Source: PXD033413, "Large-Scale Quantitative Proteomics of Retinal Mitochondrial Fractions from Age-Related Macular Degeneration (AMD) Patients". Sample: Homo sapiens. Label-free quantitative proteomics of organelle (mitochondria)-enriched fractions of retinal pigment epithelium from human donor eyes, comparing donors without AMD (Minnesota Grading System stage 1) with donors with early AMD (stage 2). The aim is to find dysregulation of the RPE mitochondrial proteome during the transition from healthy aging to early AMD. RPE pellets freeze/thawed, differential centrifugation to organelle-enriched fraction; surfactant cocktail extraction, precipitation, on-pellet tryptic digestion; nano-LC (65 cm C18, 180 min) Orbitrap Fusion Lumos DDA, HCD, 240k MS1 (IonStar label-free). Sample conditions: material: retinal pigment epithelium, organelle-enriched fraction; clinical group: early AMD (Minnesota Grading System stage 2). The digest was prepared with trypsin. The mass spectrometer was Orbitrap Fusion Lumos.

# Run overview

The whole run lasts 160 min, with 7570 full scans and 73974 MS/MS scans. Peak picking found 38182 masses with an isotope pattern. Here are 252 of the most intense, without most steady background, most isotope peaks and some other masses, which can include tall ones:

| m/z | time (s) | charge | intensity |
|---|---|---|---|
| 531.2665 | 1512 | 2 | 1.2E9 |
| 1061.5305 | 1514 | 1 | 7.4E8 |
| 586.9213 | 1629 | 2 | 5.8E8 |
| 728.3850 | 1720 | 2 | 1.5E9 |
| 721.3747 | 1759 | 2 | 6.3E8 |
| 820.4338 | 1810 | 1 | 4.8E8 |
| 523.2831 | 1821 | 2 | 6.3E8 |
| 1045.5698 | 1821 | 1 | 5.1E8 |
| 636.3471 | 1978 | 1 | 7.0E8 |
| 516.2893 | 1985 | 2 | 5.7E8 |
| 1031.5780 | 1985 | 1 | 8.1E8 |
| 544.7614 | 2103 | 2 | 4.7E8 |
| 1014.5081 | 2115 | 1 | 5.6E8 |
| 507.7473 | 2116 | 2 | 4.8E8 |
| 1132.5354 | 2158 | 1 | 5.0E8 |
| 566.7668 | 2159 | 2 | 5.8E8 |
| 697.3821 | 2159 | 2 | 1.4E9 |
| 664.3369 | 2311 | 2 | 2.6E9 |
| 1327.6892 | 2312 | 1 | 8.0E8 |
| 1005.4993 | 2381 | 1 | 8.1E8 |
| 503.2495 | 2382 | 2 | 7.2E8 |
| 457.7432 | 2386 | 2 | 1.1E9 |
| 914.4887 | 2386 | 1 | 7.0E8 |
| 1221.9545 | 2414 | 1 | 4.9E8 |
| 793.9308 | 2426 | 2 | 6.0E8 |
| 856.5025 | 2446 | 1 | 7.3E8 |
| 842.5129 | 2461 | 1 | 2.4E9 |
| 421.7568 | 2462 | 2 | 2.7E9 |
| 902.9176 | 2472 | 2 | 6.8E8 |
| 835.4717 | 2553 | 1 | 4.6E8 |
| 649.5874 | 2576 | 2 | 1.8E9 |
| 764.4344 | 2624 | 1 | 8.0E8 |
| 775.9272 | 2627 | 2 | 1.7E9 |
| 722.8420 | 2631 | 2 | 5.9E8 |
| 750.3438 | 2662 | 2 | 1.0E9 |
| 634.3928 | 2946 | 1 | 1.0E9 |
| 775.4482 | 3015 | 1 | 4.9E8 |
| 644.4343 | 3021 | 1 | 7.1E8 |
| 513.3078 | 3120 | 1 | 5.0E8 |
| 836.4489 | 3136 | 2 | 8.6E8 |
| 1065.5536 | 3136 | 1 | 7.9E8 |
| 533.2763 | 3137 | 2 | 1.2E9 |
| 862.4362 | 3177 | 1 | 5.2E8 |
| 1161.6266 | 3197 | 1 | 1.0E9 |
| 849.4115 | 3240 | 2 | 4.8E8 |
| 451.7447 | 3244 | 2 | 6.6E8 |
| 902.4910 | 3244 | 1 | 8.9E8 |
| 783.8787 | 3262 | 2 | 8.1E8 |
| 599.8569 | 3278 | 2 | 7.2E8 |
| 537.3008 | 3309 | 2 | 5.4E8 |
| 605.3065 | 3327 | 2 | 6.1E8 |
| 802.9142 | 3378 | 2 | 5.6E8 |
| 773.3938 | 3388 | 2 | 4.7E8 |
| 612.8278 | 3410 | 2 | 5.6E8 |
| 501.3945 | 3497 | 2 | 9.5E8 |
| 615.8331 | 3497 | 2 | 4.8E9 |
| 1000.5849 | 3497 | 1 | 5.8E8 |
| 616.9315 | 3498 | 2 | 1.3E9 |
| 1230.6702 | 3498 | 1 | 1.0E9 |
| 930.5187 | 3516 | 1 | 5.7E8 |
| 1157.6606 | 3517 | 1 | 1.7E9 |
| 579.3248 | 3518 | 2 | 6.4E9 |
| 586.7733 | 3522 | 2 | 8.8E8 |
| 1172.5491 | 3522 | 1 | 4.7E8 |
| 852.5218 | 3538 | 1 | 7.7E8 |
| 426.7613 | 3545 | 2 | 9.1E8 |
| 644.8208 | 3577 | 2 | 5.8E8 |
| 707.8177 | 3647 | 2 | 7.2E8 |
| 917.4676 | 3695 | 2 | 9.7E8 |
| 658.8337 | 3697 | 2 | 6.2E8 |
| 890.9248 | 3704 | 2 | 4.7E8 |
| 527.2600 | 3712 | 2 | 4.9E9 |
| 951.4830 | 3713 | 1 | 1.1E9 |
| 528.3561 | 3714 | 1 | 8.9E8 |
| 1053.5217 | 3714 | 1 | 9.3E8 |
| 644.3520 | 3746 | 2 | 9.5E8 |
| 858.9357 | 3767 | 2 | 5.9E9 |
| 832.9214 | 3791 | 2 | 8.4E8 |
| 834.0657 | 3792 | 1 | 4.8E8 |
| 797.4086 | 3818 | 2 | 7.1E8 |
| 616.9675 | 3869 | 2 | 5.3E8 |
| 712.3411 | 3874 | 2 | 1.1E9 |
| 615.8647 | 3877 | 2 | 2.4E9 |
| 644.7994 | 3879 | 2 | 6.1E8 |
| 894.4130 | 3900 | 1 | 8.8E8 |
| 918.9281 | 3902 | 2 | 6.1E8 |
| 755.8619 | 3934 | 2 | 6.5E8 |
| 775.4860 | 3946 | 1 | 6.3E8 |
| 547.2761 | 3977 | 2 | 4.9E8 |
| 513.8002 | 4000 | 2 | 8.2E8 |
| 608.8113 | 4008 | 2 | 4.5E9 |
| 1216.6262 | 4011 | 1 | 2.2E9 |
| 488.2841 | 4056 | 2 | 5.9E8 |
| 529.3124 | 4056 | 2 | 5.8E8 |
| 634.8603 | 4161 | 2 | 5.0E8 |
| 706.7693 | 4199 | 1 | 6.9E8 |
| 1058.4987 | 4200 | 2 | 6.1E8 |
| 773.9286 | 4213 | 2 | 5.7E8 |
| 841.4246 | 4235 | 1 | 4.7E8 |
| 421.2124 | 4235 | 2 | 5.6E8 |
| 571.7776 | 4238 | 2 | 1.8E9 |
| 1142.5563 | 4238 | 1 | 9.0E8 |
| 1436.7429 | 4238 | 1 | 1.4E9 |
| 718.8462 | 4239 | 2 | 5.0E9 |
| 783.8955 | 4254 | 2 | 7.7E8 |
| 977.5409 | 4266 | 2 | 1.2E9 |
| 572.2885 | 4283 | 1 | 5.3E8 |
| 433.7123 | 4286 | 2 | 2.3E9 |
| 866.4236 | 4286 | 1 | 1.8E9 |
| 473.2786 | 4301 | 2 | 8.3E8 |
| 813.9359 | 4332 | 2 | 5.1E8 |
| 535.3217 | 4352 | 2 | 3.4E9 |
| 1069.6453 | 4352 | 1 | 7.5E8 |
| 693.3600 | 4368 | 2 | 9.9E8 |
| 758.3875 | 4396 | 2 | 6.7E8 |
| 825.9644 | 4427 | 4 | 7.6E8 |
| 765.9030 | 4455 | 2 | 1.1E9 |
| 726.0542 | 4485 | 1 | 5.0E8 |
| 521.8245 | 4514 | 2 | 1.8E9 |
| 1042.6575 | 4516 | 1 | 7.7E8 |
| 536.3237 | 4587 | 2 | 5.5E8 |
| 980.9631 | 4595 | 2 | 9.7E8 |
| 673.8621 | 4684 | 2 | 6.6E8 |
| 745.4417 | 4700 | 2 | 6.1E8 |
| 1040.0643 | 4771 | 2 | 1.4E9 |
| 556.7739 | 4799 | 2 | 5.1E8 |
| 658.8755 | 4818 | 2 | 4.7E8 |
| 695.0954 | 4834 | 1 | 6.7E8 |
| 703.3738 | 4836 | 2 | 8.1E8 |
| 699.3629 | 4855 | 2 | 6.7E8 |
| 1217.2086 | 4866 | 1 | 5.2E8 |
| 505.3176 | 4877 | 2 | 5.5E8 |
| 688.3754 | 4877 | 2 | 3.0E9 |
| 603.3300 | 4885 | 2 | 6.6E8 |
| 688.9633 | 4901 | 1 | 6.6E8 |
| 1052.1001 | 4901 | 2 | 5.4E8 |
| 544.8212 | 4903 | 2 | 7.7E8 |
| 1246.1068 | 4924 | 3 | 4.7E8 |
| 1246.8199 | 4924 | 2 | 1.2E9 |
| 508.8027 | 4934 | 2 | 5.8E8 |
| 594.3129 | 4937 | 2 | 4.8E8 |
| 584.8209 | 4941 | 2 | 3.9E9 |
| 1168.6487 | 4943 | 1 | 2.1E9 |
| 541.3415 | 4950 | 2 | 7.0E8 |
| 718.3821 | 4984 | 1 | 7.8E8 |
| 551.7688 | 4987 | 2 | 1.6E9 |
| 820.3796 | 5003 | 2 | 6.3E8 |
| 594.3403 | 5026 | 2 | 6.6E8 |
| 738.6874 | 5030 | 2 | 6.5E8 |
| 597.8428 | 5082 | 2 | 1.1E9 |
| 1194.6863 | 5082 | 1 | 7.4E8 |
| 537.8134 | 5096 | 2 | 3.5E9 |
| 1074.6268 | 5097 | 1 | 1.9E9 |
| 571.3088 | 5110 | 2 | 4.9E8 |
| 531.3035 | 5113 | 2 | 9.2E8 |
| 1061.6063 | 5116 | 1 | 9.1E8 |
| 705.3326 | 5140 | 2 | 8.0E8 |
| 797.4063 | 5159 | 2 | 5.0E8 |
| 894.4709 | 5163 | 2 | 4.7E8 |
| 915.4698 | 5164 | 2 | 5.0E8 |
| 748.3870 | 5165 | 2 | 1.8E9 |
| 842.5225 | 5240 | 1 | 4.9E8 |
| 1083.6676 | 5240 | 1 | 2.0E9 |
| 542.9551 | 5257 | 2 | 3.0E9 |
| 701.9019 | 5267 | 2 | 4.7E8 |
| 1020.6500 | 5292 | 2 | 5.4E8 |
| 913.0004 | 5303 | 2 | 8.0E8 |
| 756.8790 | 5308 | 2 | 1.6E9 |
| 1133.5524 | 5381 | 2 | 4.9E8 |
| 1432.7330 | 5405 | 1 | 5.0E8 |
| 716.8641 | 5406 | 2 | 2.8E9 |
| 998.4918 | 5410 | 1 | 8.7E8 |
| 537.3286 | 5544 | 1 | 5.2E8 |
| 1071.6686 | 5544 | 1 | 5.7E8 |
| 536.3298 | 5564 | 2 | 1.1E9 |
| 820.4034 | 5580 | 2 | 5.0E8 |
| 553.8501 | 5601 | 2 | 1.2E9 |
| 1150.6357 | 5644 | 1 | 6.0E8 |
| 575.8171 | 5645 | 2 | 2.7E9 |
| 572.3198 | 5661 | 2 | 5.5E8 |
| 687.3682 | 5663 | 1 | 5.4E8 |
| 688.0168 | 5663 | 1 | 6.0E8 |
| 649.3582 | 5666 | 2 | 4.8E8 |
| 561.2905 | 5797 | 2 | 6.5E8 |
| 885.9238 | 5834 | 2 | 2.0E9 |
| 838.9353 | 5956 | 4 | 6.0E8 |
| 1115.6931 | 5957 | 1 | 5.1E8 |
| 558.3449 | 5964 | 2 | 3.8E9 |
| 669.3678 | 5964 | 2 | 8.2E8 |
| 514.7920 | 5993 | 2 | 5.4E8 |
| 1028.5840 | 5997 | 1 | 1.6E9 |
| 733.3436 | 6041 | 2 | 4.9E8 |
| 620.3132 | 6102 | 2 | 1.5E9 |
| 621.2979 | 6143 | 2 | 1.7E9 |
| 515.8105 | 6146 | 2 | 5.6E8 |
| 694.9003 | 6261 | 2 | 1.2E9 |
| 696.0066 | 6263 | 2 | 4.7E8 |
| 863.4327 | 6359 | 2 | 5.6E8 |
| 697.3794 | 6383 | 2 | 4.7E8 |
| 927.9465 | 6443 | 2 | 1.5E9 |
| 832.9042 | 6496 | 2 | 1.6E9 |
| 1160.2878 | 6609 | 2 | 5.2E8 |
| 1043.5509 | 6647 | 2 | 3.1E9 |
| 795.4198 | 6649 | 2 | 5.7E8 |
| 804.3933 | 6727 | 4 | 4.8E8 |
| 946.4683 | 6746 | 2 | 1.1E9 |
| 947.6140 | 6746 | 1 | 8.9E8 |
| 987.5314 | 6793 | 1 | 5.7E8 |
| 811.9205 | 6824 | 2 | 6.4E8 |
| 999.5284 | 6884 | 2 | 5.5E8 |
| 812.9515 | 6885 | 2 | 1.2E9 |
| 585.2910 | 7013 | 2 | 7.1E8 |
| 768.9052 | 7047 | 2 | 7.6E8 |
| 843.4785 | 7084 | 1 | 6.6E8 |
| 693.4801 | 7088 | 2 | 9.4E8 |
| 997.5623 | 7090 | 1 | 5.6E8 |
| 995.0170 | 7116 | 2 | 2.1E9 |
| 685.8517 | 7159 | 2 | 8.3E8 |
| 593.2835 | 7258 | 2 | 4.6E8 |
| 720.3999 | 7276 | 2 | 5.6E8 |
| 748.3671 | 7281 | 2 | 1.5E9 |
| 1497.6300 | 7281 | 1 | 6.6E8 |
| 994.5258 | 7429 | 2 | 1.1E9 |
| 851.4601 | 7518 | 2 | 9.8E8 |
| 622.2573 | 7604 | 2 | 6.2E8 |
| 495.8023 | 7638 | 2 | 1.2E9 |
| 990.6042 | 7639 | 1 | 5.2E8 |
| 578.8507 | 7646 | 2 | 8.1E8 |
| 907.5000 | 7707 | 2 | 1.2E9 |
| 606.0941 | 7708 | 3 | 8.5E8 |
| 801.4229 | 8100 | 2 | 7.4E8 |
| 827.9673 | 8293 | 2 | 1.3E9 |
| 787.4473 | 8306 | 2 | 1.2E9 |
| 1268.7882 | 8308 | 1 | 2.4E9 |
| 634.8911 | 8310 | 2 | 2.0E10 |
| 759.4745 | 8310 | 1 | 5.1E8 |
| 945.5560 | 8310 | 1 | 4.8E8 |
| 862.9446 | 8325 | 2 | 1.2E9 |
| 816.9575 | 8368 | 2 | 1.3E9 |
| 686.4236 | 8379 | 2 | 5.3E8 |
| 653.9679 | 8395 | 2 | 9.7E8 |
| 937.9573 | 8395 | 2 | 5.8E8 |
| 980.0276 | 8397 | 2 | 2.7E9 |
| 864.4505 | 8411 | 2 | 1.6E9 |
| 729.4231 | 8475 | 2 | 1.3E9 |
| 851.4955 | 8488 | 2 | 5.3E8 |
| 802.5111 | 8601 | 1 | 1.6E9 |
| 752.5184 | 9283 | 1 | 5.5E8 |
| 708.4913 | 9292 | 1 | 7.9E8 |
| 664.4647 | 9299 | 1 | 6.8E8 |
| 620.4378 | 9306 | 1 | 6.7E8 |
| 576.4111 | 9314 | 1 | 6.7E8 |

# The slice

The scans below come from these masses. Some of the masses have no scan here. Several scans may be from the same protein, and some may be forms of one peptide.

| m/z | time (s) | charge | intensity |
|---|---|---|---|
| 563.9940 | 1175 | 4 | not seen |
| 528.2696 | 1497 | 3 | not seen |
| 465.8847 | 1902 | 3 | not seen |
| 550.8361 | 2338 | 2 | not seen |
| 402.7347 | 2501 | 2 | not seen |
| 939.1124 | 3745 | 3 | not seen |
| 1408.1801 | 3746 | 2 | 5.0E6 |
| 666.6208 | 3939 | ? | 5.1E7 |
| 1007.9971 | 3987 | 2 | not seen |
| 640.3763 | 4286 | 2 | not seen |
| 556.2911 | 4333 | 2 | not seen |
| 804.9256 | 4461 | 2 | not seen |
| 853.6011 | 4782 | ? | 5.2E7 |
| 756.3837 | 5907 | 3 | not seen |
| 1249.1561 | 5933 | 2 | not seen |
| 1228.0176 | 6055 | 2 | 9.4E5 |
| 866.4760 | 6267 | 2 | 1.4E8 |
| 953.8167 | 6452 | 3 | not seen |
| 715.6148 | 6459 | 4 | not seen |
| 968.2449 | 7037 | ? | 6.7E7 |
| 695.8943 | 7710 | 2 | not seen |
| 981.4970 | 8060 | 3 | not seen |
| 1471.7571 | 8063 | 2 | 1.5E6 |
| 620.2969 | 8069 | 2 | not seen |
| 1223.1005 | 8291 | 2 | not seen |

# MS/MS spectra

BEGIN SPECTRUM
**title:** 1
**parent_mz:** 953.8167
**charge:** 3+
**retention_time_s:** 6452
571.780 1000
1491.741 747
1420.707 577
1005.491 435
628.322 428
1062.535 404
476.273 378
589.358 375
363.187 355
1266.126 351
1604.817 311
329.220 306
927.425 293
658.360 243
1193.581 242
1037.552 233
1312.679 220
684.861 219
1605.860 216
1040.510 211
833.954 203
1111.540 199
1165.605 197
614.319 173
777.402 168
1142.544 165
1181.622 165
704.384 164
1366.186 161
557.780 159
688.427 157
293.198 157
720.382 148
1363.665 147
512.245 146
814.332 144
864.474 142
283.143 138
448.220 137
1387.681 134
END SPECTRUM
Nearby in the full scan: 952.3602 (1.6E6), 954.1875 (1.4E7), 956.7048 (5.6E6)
Assignment: KSIPDTYAEHLIAGGLMTQEEVSEIK
Probability: 99%
Peak assignments: 476.273 (y4), 704.384 (y6), 1062.535 (y9), 1193.581 (y10), 1420.707 (y13), 1491.741 (y14), 1604.817 (y15), 1266.126 (y23^2+), 1366.186 (y25^2+), 329.220 (b3), 1005.491 (b9), 1142.544 (b10), 571.780 (b10^2+), 628.322 (b11^2+), 684.861 (b12^2+), 720.382 (b13^2+), 777.402 (b15^2+), 833.954 (b16^2+)

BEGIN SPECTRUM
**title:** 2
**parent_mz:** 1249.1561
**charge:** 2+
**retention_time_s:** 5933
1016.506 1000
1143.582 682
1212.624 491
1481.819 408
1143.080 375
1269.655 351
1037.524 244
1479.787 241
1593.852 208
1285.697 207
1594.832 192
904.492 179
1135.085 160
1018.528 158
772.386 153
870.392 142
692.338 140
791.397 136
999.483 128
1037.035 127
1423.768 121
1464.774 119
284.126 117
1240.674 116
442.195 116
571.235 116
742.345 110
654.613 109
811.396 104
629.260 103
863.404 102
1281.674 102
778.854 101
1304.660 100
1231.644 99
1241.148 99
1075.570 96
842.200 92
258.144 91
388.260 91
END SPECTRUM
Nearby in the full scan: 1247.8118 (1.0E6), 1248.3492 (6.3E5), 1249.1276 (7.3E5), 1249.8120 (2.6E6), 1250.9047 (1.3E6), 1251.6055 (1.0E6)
Assignment: VIPSQEHLNGPLPVPFTN(-nh3)GEIQK
Probability: 35%
Peak assignments: 388.260 (y3), 772.386 (y7), 1016.506 (y9), 1212.624 (y11), 1479.787 (y14), 1593.852 (y15), 1143.080 (y21^2+), 791.397 (b7), 904.492 (b8), 1018.528 (b9), 1075.570 (b10), 1285.697 (b12), 1481.819 (b14), 258.144 (y2-17), 999.483 (y9-17), 1464.774 (b14-17), 442.195 (int(PSQE)), 629.260 (int(PFTN(-nh3)GE)), 692.338 (int(PSQEHL)), 1143.582 (y21^2+ 13C)

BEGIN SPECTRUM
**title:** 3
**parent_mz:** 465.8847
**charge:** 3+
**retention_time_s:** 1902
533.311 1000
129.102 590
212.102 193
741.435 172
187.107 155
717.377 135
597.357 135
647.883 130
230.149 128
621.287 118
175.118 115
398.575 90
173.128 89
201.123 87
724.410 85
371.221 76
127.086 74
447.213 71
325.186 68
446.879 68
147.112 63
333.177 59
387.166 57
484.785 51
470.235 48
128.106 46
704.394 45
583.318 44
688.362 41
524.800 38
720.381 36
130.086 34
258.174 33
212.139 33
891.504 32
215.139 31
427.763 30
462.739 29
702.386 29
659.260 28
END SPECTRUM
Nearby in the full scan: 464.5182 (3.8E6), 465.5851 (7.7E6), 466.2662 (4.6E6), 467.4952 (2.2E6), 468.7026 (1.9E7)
Assignment: GPN(-nh3)GYGFHLHGEK
Probability: 40%
Peak assignments: 147.112 (y1), 333.177 (y3), 470.235 (y4), 583.318 (y5), 720.381 (y6), 462.739 (y8^2+), 621.287 (y11^2+), 446.879 (y12^3+), 129.102 (y1-18), 130.086 (y1-17), 127.086 (a2), 447.213 (y12^3+ 13C)

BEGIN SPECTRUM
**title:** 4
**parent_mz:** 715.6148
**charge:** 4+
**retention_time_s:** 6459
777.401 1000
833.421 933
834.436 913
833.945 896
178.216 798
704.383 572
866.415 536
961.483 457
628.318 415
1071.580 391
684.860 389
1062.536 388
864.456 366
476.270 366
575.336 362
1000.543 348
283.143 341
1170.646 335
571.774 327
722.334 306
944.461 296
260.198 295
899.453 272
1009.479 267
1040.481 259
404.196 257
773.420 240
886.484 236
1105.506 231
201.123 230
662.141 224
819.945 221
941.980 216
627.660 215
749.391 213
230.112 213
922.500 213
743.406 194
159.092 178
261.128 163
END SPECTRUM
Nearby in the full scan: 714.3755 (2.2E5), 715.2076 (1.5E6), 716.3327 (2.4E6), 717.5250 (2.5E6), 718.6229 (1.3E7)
Same neutral mass as scan 1, at another charge and at about the same time. Recurring here: that scan's b10^2+, b11^2+, b12^2+, b15^2+, b16^2+, y4, y6 and y9.
Assignment: KSIPDTYAEHLIAGGLMTQEEVSEIK
Probability: 90%
Peak assignments: 260.198 (y2), 476.270 (y4), 575.336 (y5), 704.383 (y6), 833.421 (y7), 961.483 (y8), 1062.536 (y9), 571.774 (b10^2+), 628.318 (b11^2+), 684.860 (b12^2+), 777.401 (b15^2+), 833.945 (b16^2+), 899.453 (b17^2+), 944.461 (y8-17), 201.123 (int(SI)), 230.112 (int(TQ))

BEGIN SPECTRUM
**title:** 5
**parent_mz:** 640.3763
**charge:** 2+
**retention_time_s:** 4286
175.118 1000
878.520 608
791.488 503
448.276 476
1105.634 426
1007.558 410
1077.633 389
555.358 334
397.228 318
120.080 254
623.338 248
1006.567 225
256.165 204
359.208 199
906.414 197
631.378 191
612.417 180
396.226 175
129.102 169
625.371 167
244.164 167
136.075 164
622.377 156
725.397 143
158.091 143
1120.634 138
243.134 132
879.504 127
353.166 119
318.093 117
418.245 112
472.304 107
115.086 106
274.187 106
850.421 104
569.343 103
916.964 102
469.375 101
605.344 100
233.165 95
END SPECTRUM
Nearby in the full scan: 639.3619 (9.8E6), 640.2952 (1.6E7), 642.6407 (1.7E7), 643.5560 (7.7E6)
Assignment: AALESPRPALVR
Probability: 99%
Peak assignments: 175.118 (y1), 274.187 (y2), 555.358 (y5), 448.276 (y8^2+), 569.343 (y10^2+), 256.165 (b3), 725.397 (b7), 1006.567 (b10), 1105.634 (b11), 158.091 (y1-17), 791.488 (y7-17), 878.520 (y8-17), 1007.558 (y9-17), 115.086 (a2), 1077.633 (a11), 631.378 (precursor-18^2+), 243.134 (int(LE))

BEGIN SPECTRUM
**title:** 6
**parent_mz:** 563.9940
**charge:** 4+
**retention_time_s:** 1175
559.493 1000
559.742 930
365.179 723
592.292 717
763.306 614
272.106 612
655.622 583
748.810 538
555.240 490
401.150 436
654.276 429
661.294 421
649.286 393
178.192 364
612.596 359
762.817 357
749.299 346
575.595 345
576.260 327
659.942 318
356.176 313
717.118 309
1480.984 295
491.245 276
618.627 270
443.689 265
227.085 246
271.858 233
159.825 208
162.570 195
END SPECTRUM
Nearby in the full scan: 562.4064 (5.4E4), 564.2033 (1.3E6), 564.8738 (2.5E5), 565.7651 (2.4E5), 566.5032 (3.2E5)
Assignment: C(pyrocam)KEQC(cam)SRPPTC(cam)HHTSQEK
Probability: 40%
Peak assignments: 491.245 (y4), 592.292 (y5), 365.179 (y6^2+), 661.294 (y11^2+), 575.595 (y14^3+), 272.106 (b2), 401.150 (b3), 762.817 (b12^2+), 659.942 (b16^3+), 356.176 (y6-18^2+), 555.240 (y9-18^2+), 559.493 (precursor-18^4+), 559.742 (precursor-17^4+)

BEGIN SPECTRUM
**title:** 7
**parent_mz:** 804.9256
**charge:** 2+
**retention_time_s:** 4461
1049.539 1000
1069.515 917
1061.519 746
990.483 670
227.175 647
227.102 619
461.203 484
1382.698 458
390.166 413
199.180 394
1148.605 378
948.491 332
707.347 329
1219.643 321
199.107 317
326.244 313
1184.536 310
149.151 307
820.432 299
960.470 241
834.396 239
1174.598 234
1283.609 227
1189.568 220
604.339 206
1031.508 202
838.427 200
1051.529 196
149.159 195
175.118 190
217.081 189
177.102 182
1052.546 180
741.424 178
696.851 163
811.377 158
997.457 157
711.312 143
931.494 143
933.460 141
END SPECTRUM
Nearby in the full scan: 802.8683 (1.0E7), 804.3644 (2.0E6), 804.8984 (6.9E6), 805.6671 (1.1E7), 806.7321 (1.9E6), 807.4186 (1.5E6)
Assignment: LLVVDPETD(-h2o)EQLQK
Probability: 25%
Runners-up: LLVVDPET(-h2o)DEQLQK (confidence 10%)
The fragments leave the site open.
Peak assignments for the leading candidate: 1069.515 (y9), 1184.536 (y10), 1283.609 (y11), 227.175 (b2), 326.244 (b3), 199.180 (a2)

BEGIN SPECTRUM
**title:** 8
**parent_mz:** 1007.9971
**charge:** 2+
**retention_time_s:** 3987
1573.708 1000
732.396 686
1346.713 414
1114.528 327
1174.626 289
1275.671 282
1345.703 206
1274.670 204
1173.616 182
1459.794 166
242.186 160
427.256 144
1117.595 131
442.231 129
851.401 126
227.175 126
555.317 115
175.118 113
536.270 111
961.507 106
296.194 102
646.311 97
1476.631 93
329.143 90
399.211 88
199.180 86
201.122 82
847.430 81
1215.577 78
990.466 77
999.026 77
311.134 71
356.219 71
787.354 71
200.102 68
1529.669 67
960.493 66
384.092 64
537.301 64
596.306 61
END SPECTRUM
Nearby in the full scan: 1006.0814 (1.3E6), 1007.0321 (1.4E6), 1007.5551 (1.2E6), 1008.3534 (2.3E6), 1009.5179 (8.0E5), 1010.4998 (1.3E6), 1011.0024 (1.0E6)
Assignment: ISIKPTC(cam)TPGWQGWNNR
Probability: 99%
Peak assignments: 175.118 (y1), 646.311 (y5), 1114.528 (y9), 1215.577 (y10), 1476.631 (y12), 1573.708 (y13), 787.354 (y13^2+), 851.401 (y14^2+), 201.122 (b2), 296.194 (b3-18), 442.231 (b8-18^2+)
Likely interfering peptide: LLEAQIATGGVIDPVHSHR, charge 2, m/z 1007.05; its peaks: 227.175 (b2), 356.219 (b3), 399.211 (y3), 427.256 (b4), 536.270 (y4), 555.317 (b5), 732.396 (y6), 1173.616 (y11), 1274.670 (y12), 1345.703 (y13)

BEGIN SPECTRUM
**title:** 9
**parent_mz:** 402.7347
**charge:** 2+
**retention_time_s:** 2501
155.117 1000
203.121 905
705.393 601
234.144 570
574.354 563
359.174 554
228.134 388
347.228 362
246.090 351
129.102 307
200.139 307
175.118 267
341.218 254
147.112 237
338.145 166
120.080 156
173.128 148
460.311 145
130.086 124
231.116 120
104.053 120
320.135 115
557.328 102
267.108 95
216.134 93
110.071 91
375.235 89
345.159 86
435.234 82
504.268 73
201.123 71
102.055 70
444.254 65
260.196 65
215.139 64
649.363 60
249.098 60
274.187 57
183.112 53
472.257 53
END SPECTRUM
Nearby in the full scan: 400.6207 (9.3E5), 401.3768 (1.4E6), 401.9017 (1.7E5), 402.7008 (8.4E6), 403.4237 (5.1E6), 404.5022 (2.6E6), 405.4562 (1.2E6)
Assignment: VMNLISK
Probability: 99%
Peak assignments: 147.112 (y1), 234.144 (y2), 347.228 (y3), 460.311 (y4), 574.354 (y5), 705.393 (y6), 231.116 (b2), 345.159 (b3), 129.102 (y1-18), 130.086 (y1-17), 216.134 (y2-18), 557.328 (y5-17), 203.121 (a2), 173.128 (int(IS-28)), 183.112 (int(IS-18)), 200.139 (int(NL-28)), 201.123 (int(IS)), 228.134 (int(NL)), 246.090 (int(MN)), 341.218 (int(NLI)), 359.174 (int(MNL)), 472.257 (int(MNLI)), 104.053 (imm. M)

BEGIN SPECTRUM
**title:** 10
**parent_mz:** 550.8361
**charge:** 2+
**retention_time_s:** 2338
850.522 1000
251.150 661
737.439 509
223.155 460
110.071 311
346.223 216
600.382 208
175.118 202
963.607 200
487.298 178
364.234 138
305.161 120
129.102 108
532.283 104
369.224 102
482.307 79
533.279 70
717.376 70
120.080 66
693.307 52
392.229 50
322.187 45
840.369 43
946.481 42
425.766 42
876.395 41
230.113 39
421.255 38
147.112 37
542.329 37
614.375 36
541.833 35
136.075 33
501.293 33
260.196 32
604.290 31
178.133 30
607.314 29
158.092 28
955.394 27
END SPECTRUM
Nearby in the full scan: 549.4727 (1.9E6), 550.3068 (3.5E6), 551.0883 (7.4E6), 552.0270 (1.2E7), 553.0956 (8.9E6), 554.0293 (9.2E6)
Assignment: HLLHLAIQR
Probability: 99%
Peak assignments: 175.118 (y1), 487.298 (y4), 600.382 (y5), 737.439 (y6), 369.224 (y6^2+), 850.522 (y7), 425.766 (y7^2+), 963.607 (y8), 482.307 (y8^2+), 251.150 (b2), 364.234 (b3), 501.293 (b4), 614.375 (b5), 158.092 (y1-17), 346.223 (b3-18), 223.155 (a2), 541.833 (precursor-18^2+), 542.329 (precursor-17^2+), 322.187 (int(HLA)), 110.071 (imm. H)

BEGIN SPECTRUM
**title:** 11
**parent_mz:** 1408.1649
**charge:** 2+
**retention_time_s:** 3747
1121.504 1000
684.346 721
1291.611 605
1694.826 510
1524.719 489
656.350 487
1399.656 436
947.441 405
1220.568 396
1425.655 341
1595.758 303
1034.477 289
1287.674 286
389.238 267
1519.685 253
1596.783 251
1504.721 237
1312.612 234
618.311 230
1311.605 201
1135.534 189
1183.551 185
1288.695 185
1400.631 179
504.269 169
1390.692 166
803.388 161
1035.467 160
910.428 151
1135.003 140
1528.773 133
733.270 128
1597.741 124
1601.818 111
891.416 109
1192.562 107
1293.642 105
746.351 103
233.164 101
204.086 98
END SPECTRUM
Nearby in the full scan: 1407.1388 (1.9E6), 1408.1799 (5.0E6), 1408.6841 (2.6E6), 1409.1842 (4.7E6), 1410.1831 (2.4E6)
Assignment: LFATNHPEC(cam)LQNVAVSSGSGQNDLEK
Probability: 99%
Peak assignments: 389.238 (y3), 504.269 (y4), 618.311 (y5), 803.388 (y7), 947.441 (y9), 1034.477 (y10), 1121.504 (y11), 1220.568 (y12), 1291.611 (y13), 1390.692 (y14), 1504.721 (y15), 684.346 (b6), 910.428 (b8), 1183.551 (b10), 1311.605 (b11), 1425.655 (b12), 1524.719 (b13), 1595.758 (b14), 1694.826 (b15), 233.164 (a2), 656.350 (a6), 1399.656 (precursor-17^2+), 1312.612 (b11 13C)

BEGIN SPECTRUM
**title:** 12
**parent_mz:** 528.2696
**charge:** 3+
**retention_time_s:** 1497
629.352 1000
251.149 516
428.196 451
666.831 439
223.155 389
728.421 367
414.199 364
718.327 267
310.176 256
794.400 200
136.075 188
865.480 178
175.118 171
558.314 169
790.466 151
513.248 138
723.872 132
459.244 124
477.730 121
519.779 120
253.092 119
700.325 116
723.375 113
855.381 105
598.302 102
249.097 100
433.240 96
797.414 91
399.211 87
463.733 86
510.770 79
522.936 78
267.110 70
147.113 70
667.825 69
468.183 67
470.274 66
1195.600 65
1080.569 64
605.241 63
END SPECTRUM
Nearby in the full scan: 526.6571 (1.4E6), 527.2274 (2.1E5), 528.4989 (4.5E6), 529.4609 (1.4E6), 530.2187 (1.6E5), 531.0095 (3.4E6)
Assignment: HLHDSQHVAVFHR
Probability: 99%
Peak assignments: 175.118 (y1), 459.244 (y3), 558.314 (y4), 629.352 (y5), 728.421 (y6), 865.480 (y7), 433.240 (y7^2+), 1080.569 (y9), 1195.600 (y10), 598.302 (y10^2+), 666.831 (y11^2+), 723.375 (y12^2+), 251.149 (b2), 718.327 (b6), 855.381 (b7), 428.196 (b7^2+), 477.730 (b8^2+), 513.248 (b9^2+), 223.155 (a2), 253.092 (int(HD)), 468.183 (int(HDSQ)), 723.872 (y12^2+ 13C)

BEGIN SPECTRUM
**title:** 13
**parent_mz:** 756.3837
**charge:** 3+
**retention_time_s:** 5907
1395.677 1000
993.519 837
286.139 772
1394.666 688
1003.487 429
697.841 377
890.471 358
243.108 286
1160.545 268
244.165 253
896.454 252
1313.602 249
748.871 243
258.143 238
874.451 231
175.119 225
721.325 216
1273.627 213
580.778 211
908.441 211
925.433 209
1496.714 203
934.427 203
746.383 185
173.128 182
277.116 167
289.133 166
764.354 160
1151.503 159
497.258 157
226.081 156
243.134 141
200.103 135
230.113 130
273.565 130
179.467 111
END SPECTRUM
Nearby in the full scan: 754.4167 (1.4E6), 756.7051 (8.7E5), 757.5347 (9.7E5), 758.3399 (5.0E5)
Assignment: VGTTRYTETSTVRVETSSHR
Probability: 35%
Peak assignments: 175.119 (y1), 258.143 (b3), 908.441 (b8)

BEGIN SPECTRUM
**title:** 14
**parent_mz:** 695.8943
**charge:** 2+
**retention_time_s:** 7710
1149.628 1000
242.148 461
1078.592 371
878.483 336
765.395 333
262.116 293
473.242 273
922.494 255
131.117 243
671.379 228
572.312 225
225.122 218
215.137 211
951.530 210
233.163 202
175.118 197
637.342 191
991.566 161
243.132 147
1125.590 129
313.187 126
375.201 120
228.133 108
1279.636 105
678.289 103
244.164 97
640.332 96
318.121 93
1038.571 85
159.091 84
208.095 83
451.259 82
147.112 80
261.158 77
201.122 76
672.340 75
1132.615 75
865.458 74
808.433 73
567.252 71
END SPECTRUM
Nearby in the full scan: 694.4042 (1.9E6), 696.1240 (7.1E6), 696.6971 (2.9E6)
Assignment: LQASLLQWYLR
Probability: 99%
Peak assignments: 175.118 (y1), 451.259 (y3), 637.342 (y4), 765.395 (y5), 878.483 (y6), 991.566 (y7), 1078.592 (y8), 1149.628 (y9), 242.148 (b2), 313.187 (b3), 1132.615 (y9-17), 225.122 (b2-17), 922.494 (b8-18), 201.122 (int(SL)), 159.091 (imm. W)
Likely interfering peptide: FNLLAHLADDLGHVVPNSR, charge 3, m/z 696.70; its peaks: 262.116 (b2), 375.201 (b3), 473.242 (y4), 572.312 (y5), 671.379 (y6), 808.433 (y7), 865.458 (y8), 1279.636 (y12)

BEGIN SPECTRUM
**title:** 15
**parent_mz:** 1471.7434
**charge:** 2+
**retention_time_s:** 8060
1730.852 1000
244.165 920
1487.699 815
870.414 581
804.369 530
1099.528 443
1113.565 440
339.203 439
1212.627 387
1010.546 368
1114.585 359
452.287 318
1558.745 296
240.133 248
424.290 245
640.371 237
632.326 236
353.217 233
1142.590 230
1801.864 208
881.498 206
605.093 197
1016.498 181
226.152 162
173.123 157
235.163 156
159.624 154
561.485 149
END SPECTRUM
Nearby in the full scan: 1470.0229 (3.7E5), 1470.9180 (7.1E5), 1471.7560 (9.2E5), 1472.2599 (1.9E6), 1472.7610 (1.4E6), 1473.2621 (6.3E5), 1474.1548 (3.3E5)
Assignment: LPAAVSTLQEMAPGTTFNPVIGDSSVDPK
Probability: 90%
Peak assignments: 244.165 (y2), 632.326 (y6), 804.369 (y8), 1113.565 (y11), 1730.852 (y17), 1801.864 (y18), 353.217 (b4), 452.287 (b5), 640.371 (b7), 881.498 (b9), 1010.546 (b10), 1212.627 (b12), 226.152 (y2-18), 1558.745 (y15-18), 424.290 (a5), 240.133 (int(PAA)), 339.203 (int(PAAV))

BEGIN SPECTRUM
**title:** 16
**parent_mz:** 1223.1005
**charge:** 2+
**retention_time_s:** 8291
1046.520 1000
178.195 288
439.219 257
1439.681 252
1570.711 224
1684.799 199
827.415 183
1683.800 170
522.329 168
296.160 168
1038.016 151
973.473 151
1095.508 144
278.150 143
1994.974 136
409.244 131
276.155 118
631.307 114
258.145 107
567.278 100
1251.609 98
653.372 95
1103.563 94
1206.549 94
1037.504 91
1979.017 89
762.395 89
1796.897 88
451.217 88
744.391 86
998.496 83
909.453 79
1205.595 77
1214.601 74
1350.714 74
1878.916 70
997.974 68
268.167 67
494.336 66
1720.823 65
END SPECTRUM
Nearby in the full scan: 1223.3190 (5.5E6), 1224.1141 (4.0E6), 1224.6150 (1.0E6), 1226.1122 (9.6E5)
Assignment: (pyro)-QEIPPTLLMGMRPLC(cam)SAQYEK
Probability: 99%
Peak assignments: 276.155 (y2), 439.219 (y3), 567.278 (y4), 1095.508 (y9), 1251.609 (y10), 1439.681 (y12), 1570.711 (y13), 1683.800 (y14), 1796.897 (y15), 1994.974 (y17), 1046.520 (y18^2+), 451.217 (b4), 762.395 (b7), 1350.714 (b12), 1878.916 (b17), 258.145 (y2-18), 1037.504 (y18-18^2+), 1038.016 (y18-17^2+), 631.307 (b6-18), 744.391 (b7-18), 1214.601 (precursor-17^2+), 278.150 (int(PPT-18)), 296.160 (int(PPT)), 409.244 (int(IPPT)), 522.329 (int(PPTLL)), 1684.799 (y14 13C)

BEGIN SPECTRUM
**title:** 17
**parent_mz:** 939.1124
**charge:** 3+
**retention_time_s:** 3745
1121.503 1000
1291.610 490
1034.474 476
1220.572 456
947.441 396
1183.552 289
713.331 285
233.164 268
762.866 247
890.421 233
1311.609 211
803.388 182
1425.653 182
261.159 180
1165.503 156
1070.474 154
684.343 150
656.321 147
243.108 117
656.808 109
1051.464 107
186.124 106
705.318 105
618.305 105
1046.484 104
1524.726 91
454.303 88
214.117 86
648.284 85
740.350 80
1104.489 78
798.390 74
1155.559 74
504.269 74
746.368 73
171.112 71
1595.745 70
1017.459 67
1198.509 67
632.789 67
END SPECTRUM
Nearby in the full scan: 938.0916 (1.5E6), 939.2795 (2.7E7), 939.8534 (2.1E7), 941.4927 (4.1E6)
The same neutral mass as scan 11, in a different charge state and at about the same time. The peaks in common include that scan's y4, y5, y7, y9, y10, y11, y12 and y13.
Assignment: LFATNHPEC(cam)LQNVAVSSGSGQNDLEK
Probability: 99%
Peak assignments: 504.269 (y4), 618.305 (y5), 746.368 (y6), 803.388 (y7), 890.421 (y8), 947.441 (y9), 1034.474 (y10), 1121.503 (y11), 1220.572 (y12), 1291.610 (y13), 261.159 (b2), 684.343 (b6), 1070.474 (b9), 1183.552 (b10), 1311.609 (b11), 1425.653 (b12), 713.331 (b12^2+), 1524.726 (b13), 762.866 (b13^2+), 1595.745 (b14), 798.390 (b14^2+), 1104.489 (y11-17), 233.164 (a2), 1155.559 (a10), 171.112 (int(VA)), 186.124 (int(NV-28)), 214.117 (int(NV)), 243.108 (int(QN))

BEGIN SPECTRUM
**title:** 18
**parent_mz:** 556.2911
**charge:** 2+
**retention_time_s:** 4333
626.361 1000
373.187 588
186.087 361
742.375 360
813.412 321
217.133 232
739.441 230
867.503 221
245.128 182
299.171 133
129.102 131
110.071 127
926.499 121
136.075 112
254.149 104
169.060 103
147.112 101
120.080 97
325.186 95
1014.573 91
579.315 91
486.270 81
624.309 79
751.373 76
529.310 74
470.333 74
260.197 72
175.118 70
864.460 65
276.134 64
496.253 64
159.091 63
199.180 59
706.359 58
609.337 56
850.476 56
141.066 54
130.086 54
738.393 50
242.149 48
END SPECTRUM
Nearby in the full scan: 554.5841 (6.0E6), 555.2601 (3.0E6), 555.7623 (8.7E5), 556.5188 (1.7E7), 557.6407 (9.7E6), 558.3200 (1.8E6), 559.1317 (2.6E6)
Assignment: ANLAYGDFIK
Probability: 99%
Peak assignments: 147.112 (y1), 260.197 (y2), 579.315 (y5), 742.375 (y6), 813.412 (y7), 926.499 (y8), 186.087 (b2), 299.171 (b3), 129.102 (y1-18), 130.086 (y1-17), 169.060 (b2-17), 120.080 (imm. F), 136.075 (imm. Y)

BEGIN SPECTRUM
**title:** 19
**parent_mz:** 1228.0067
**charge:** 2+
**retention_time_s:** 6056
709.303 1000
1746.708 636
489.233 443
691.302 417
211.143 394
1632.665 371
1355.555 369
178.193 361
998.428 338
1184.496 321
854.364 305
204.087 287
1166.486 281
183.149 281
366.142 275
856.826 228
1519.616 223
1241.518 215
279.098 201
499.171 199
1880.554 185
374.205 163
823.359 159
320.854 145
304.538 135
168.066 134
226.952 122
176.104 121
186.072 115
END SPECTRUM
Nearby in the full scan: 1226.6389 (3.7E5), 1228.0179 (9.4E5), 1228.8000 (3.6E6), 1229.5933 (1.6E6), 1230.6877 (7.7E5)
Assignment: LLD(-h2o)DHDYGSWGNYNNPLYDDS
Probability: 15%
Runners-up: LLDD(-h2o)HDYGSWGNYNNPLYDDS (confidence 15%); LLDDHD(-h2o)YGSWGNYNNPLYDDS (confidence 15%)
The fragments leave the site open.
Peak assignments for the leading candidate: 709.303 (y6), 691.302 (b6), 854.364 (b7), 1184.496 (b10), 1241.518 (b11), 1355.555 (b12), 1632.665 (b14), 1746.708 (b15), 1166.486 (b10-18), 183.149 (int(PL-28)), 211.143 (int(PL)), 279.098 (int(DY)), 374.205 (int(PLY)), 489.233 (int(PLYD))

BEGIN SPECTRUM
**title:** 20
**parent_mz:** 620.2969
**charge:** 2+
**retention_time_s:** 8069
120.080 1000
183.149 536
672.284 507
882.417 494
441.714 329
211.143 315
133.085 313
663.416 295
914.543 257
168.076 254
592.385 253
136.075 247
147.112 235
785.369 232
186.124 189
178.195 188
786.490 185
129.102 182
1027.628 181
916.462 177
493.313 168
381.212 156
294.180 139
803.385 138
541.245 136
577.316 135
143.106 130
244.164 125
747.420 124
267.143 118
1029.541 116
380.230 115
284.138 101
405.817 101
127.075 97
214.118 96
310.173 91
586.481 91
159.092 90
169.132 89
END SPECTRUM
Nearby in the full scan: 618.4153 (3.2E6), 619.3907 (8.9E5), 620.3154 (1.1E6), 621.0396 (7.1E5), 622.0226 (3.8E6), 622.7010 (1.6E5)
Assignment: (pyro)-QVFPIMC(cam)AYK
Probability: 99%
Peak assignments: 147.112 (y1), 310.173 (y2), 381.212 (y3), 541.245 (y4), 672.284 (y5), 785.369 (y6), 882.417 (y7), 441.714 (y7^2+), 129.102 (y1-18), 120.080 (imm. F), 136.075 (imm. Y)

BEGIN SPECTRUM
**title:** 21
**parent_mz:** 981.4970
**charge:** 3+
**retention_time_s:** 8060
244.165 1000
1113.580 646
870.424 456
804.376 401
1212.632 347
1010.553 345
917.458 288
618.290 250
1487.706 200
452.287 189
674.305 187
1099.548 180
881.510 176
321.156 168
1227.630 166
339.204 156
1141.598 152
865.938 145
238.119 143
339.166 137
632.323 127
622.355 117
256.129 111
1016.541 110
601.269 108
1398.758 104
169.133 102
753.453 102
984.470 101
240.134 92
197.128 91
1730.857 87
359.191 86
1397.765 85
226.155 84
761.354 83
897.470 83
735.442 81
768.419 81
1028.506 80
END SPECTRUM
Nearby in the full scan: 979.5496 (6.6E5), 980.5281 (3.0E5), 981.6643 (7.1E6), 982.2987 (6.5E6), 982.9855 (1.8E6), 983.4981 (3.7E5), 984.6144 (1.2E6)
Same neutral mass as scan 15, in a different charge state and at about the same time. Shared peaks include scan 15's b9, b10, b12, y2, y6, y8, y11 and y17.
Assignment: LPAAVSTLQEMAPGTTFNPVIGDSSVDPK
Probability: 99%
Peak assignments: 244.165 (y2), 359.191 (y3), 632.323 (y6), 804.376 (y8), 917.458 (y9), 1113.580 (y11), 1227.630 (y12), 1730.857 (y17), 865.938 (y17^2+), 452.287 (b5), 753.453 (b8), 881.510 (b9), 1010.553 (b10), 1141.598 (b11), 1212.632 (b12), 226.155 (y2-18), 622.355 (b7-18), 735.442 (b8-18), 169.133 (int(PV-28)), 197.128 (int(PV)), 238.119 (int(PGT-18)), 240.134 (int(PAA)), 256.129 (int(PGT)), 339.204 (int(PAAV)), 618.290 (int(PGTTFN))

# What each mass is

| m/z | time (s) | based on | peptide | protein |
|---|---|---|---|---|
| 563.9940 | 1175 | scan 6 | C(pyrocam)KEQC(cam)SRPPTC(cam)HHTSQEK (only a guess) | NFXL1, if the peptide is right |
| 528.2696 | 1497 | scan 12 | HLHDSQHVAVFHR | CPT1C |
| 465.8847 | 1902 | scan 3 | GPN(-nh3)GYGFHLHGEK (only a guess) | NHERF1, if the peptide is right |
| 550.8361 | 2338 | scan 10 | HLLHLAIQR | ST6GALNAC2 |
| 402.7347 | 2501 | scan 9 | VMNLISK | ST13 (or a close relative) |
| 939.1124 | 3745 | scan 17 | LFATNHPEC(cam)LQNVAVSSGSGQNDLEK | GMPR |
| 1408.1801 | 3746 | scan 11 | LFATNHPEC(cam)LQNVAVSSGSGQNDLEK | GMPR |
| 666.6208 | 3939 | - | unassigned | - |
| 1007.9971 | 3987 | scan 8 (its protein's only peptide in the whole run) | ISIKPTC(cam)TPGWQGWNNR | CLSTN1 (rests on one peptide) |
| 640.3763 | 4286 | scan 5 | AALESPRPALVR | NHERF1 |
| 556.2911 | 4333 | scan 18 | ANLAYGDFIK | PITPNM2 |
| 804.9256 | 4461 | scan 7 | LLVVDPETD(-h2o)EQLQK (only a guess) | NHERF1, if the peptide is right |
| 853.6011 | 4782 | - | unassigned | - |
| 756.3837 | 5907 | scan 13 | VGTTRYTETSTVRVETSSHR (only a guess) | - |
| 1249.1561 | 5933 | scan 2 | VIPSQEHLNGPLPVPFTN(-nh3)GEIQK (only a guess) | NHERF1, if the peptide is right |
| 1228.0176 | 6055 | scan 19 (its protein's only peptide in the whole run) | LLD(-h2o)DHDYGSWGNYNNPLYDDS (only a guess) | PARM1, if the peptide is right (rests on one peptide) |
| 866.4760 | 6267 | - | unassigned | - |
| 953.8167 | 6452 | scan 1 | KSIPDTYAEHLIAGGLMTQEEVSEIK | DHTKD1 |
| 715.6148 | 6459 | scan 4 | KSIPDTYAEHLIAGGLMTQEEVSEIK | DHTKD1 |
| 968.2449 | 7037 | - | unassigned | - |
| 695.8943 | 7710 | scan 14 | LQASLLQWYLR | CPT1C |
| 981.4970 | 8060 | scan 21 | LPAAVSTLQEMAPGTTFNPVIGDSSVDPK | DHTKD1 |
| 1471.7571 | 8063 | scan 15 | LPAAVSTLQEMAPGTTFNPVIGDSSVDPK | DHTKD1 |
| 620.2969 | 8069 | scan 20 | (pyro)-QVFPIMC(cam)AYK | PITPNM2 |
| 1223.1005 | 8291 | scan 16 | (pyro)-QEIPPTLLMGMRPLC(cam)SAQYEK | CPT1C |

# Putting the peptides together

- Scans 1, 4, 15 and 21: 2 peptides of 2-oxoadipate dehydrogenase complex component E1 (DHTKD1, Q96HY7). These scans cover residues 456-481 and 772-800 of its 919 residues.
- Scans 12, 14 and 16: 3 peptides of Palmitoyl thioesterase CPT1C (CPT1C, Q8TCG5). These scans cover residues 212-222, 289-309 and 326-338 of its 803 residues.
- Scans 18 and 20: 2 peptides of Membrane-associated phosphatidylinositol transfer protein 2 (PITPNM2, Q9BZ72). These scans cover residues 183-192 and 535-544 of its 1349 residues.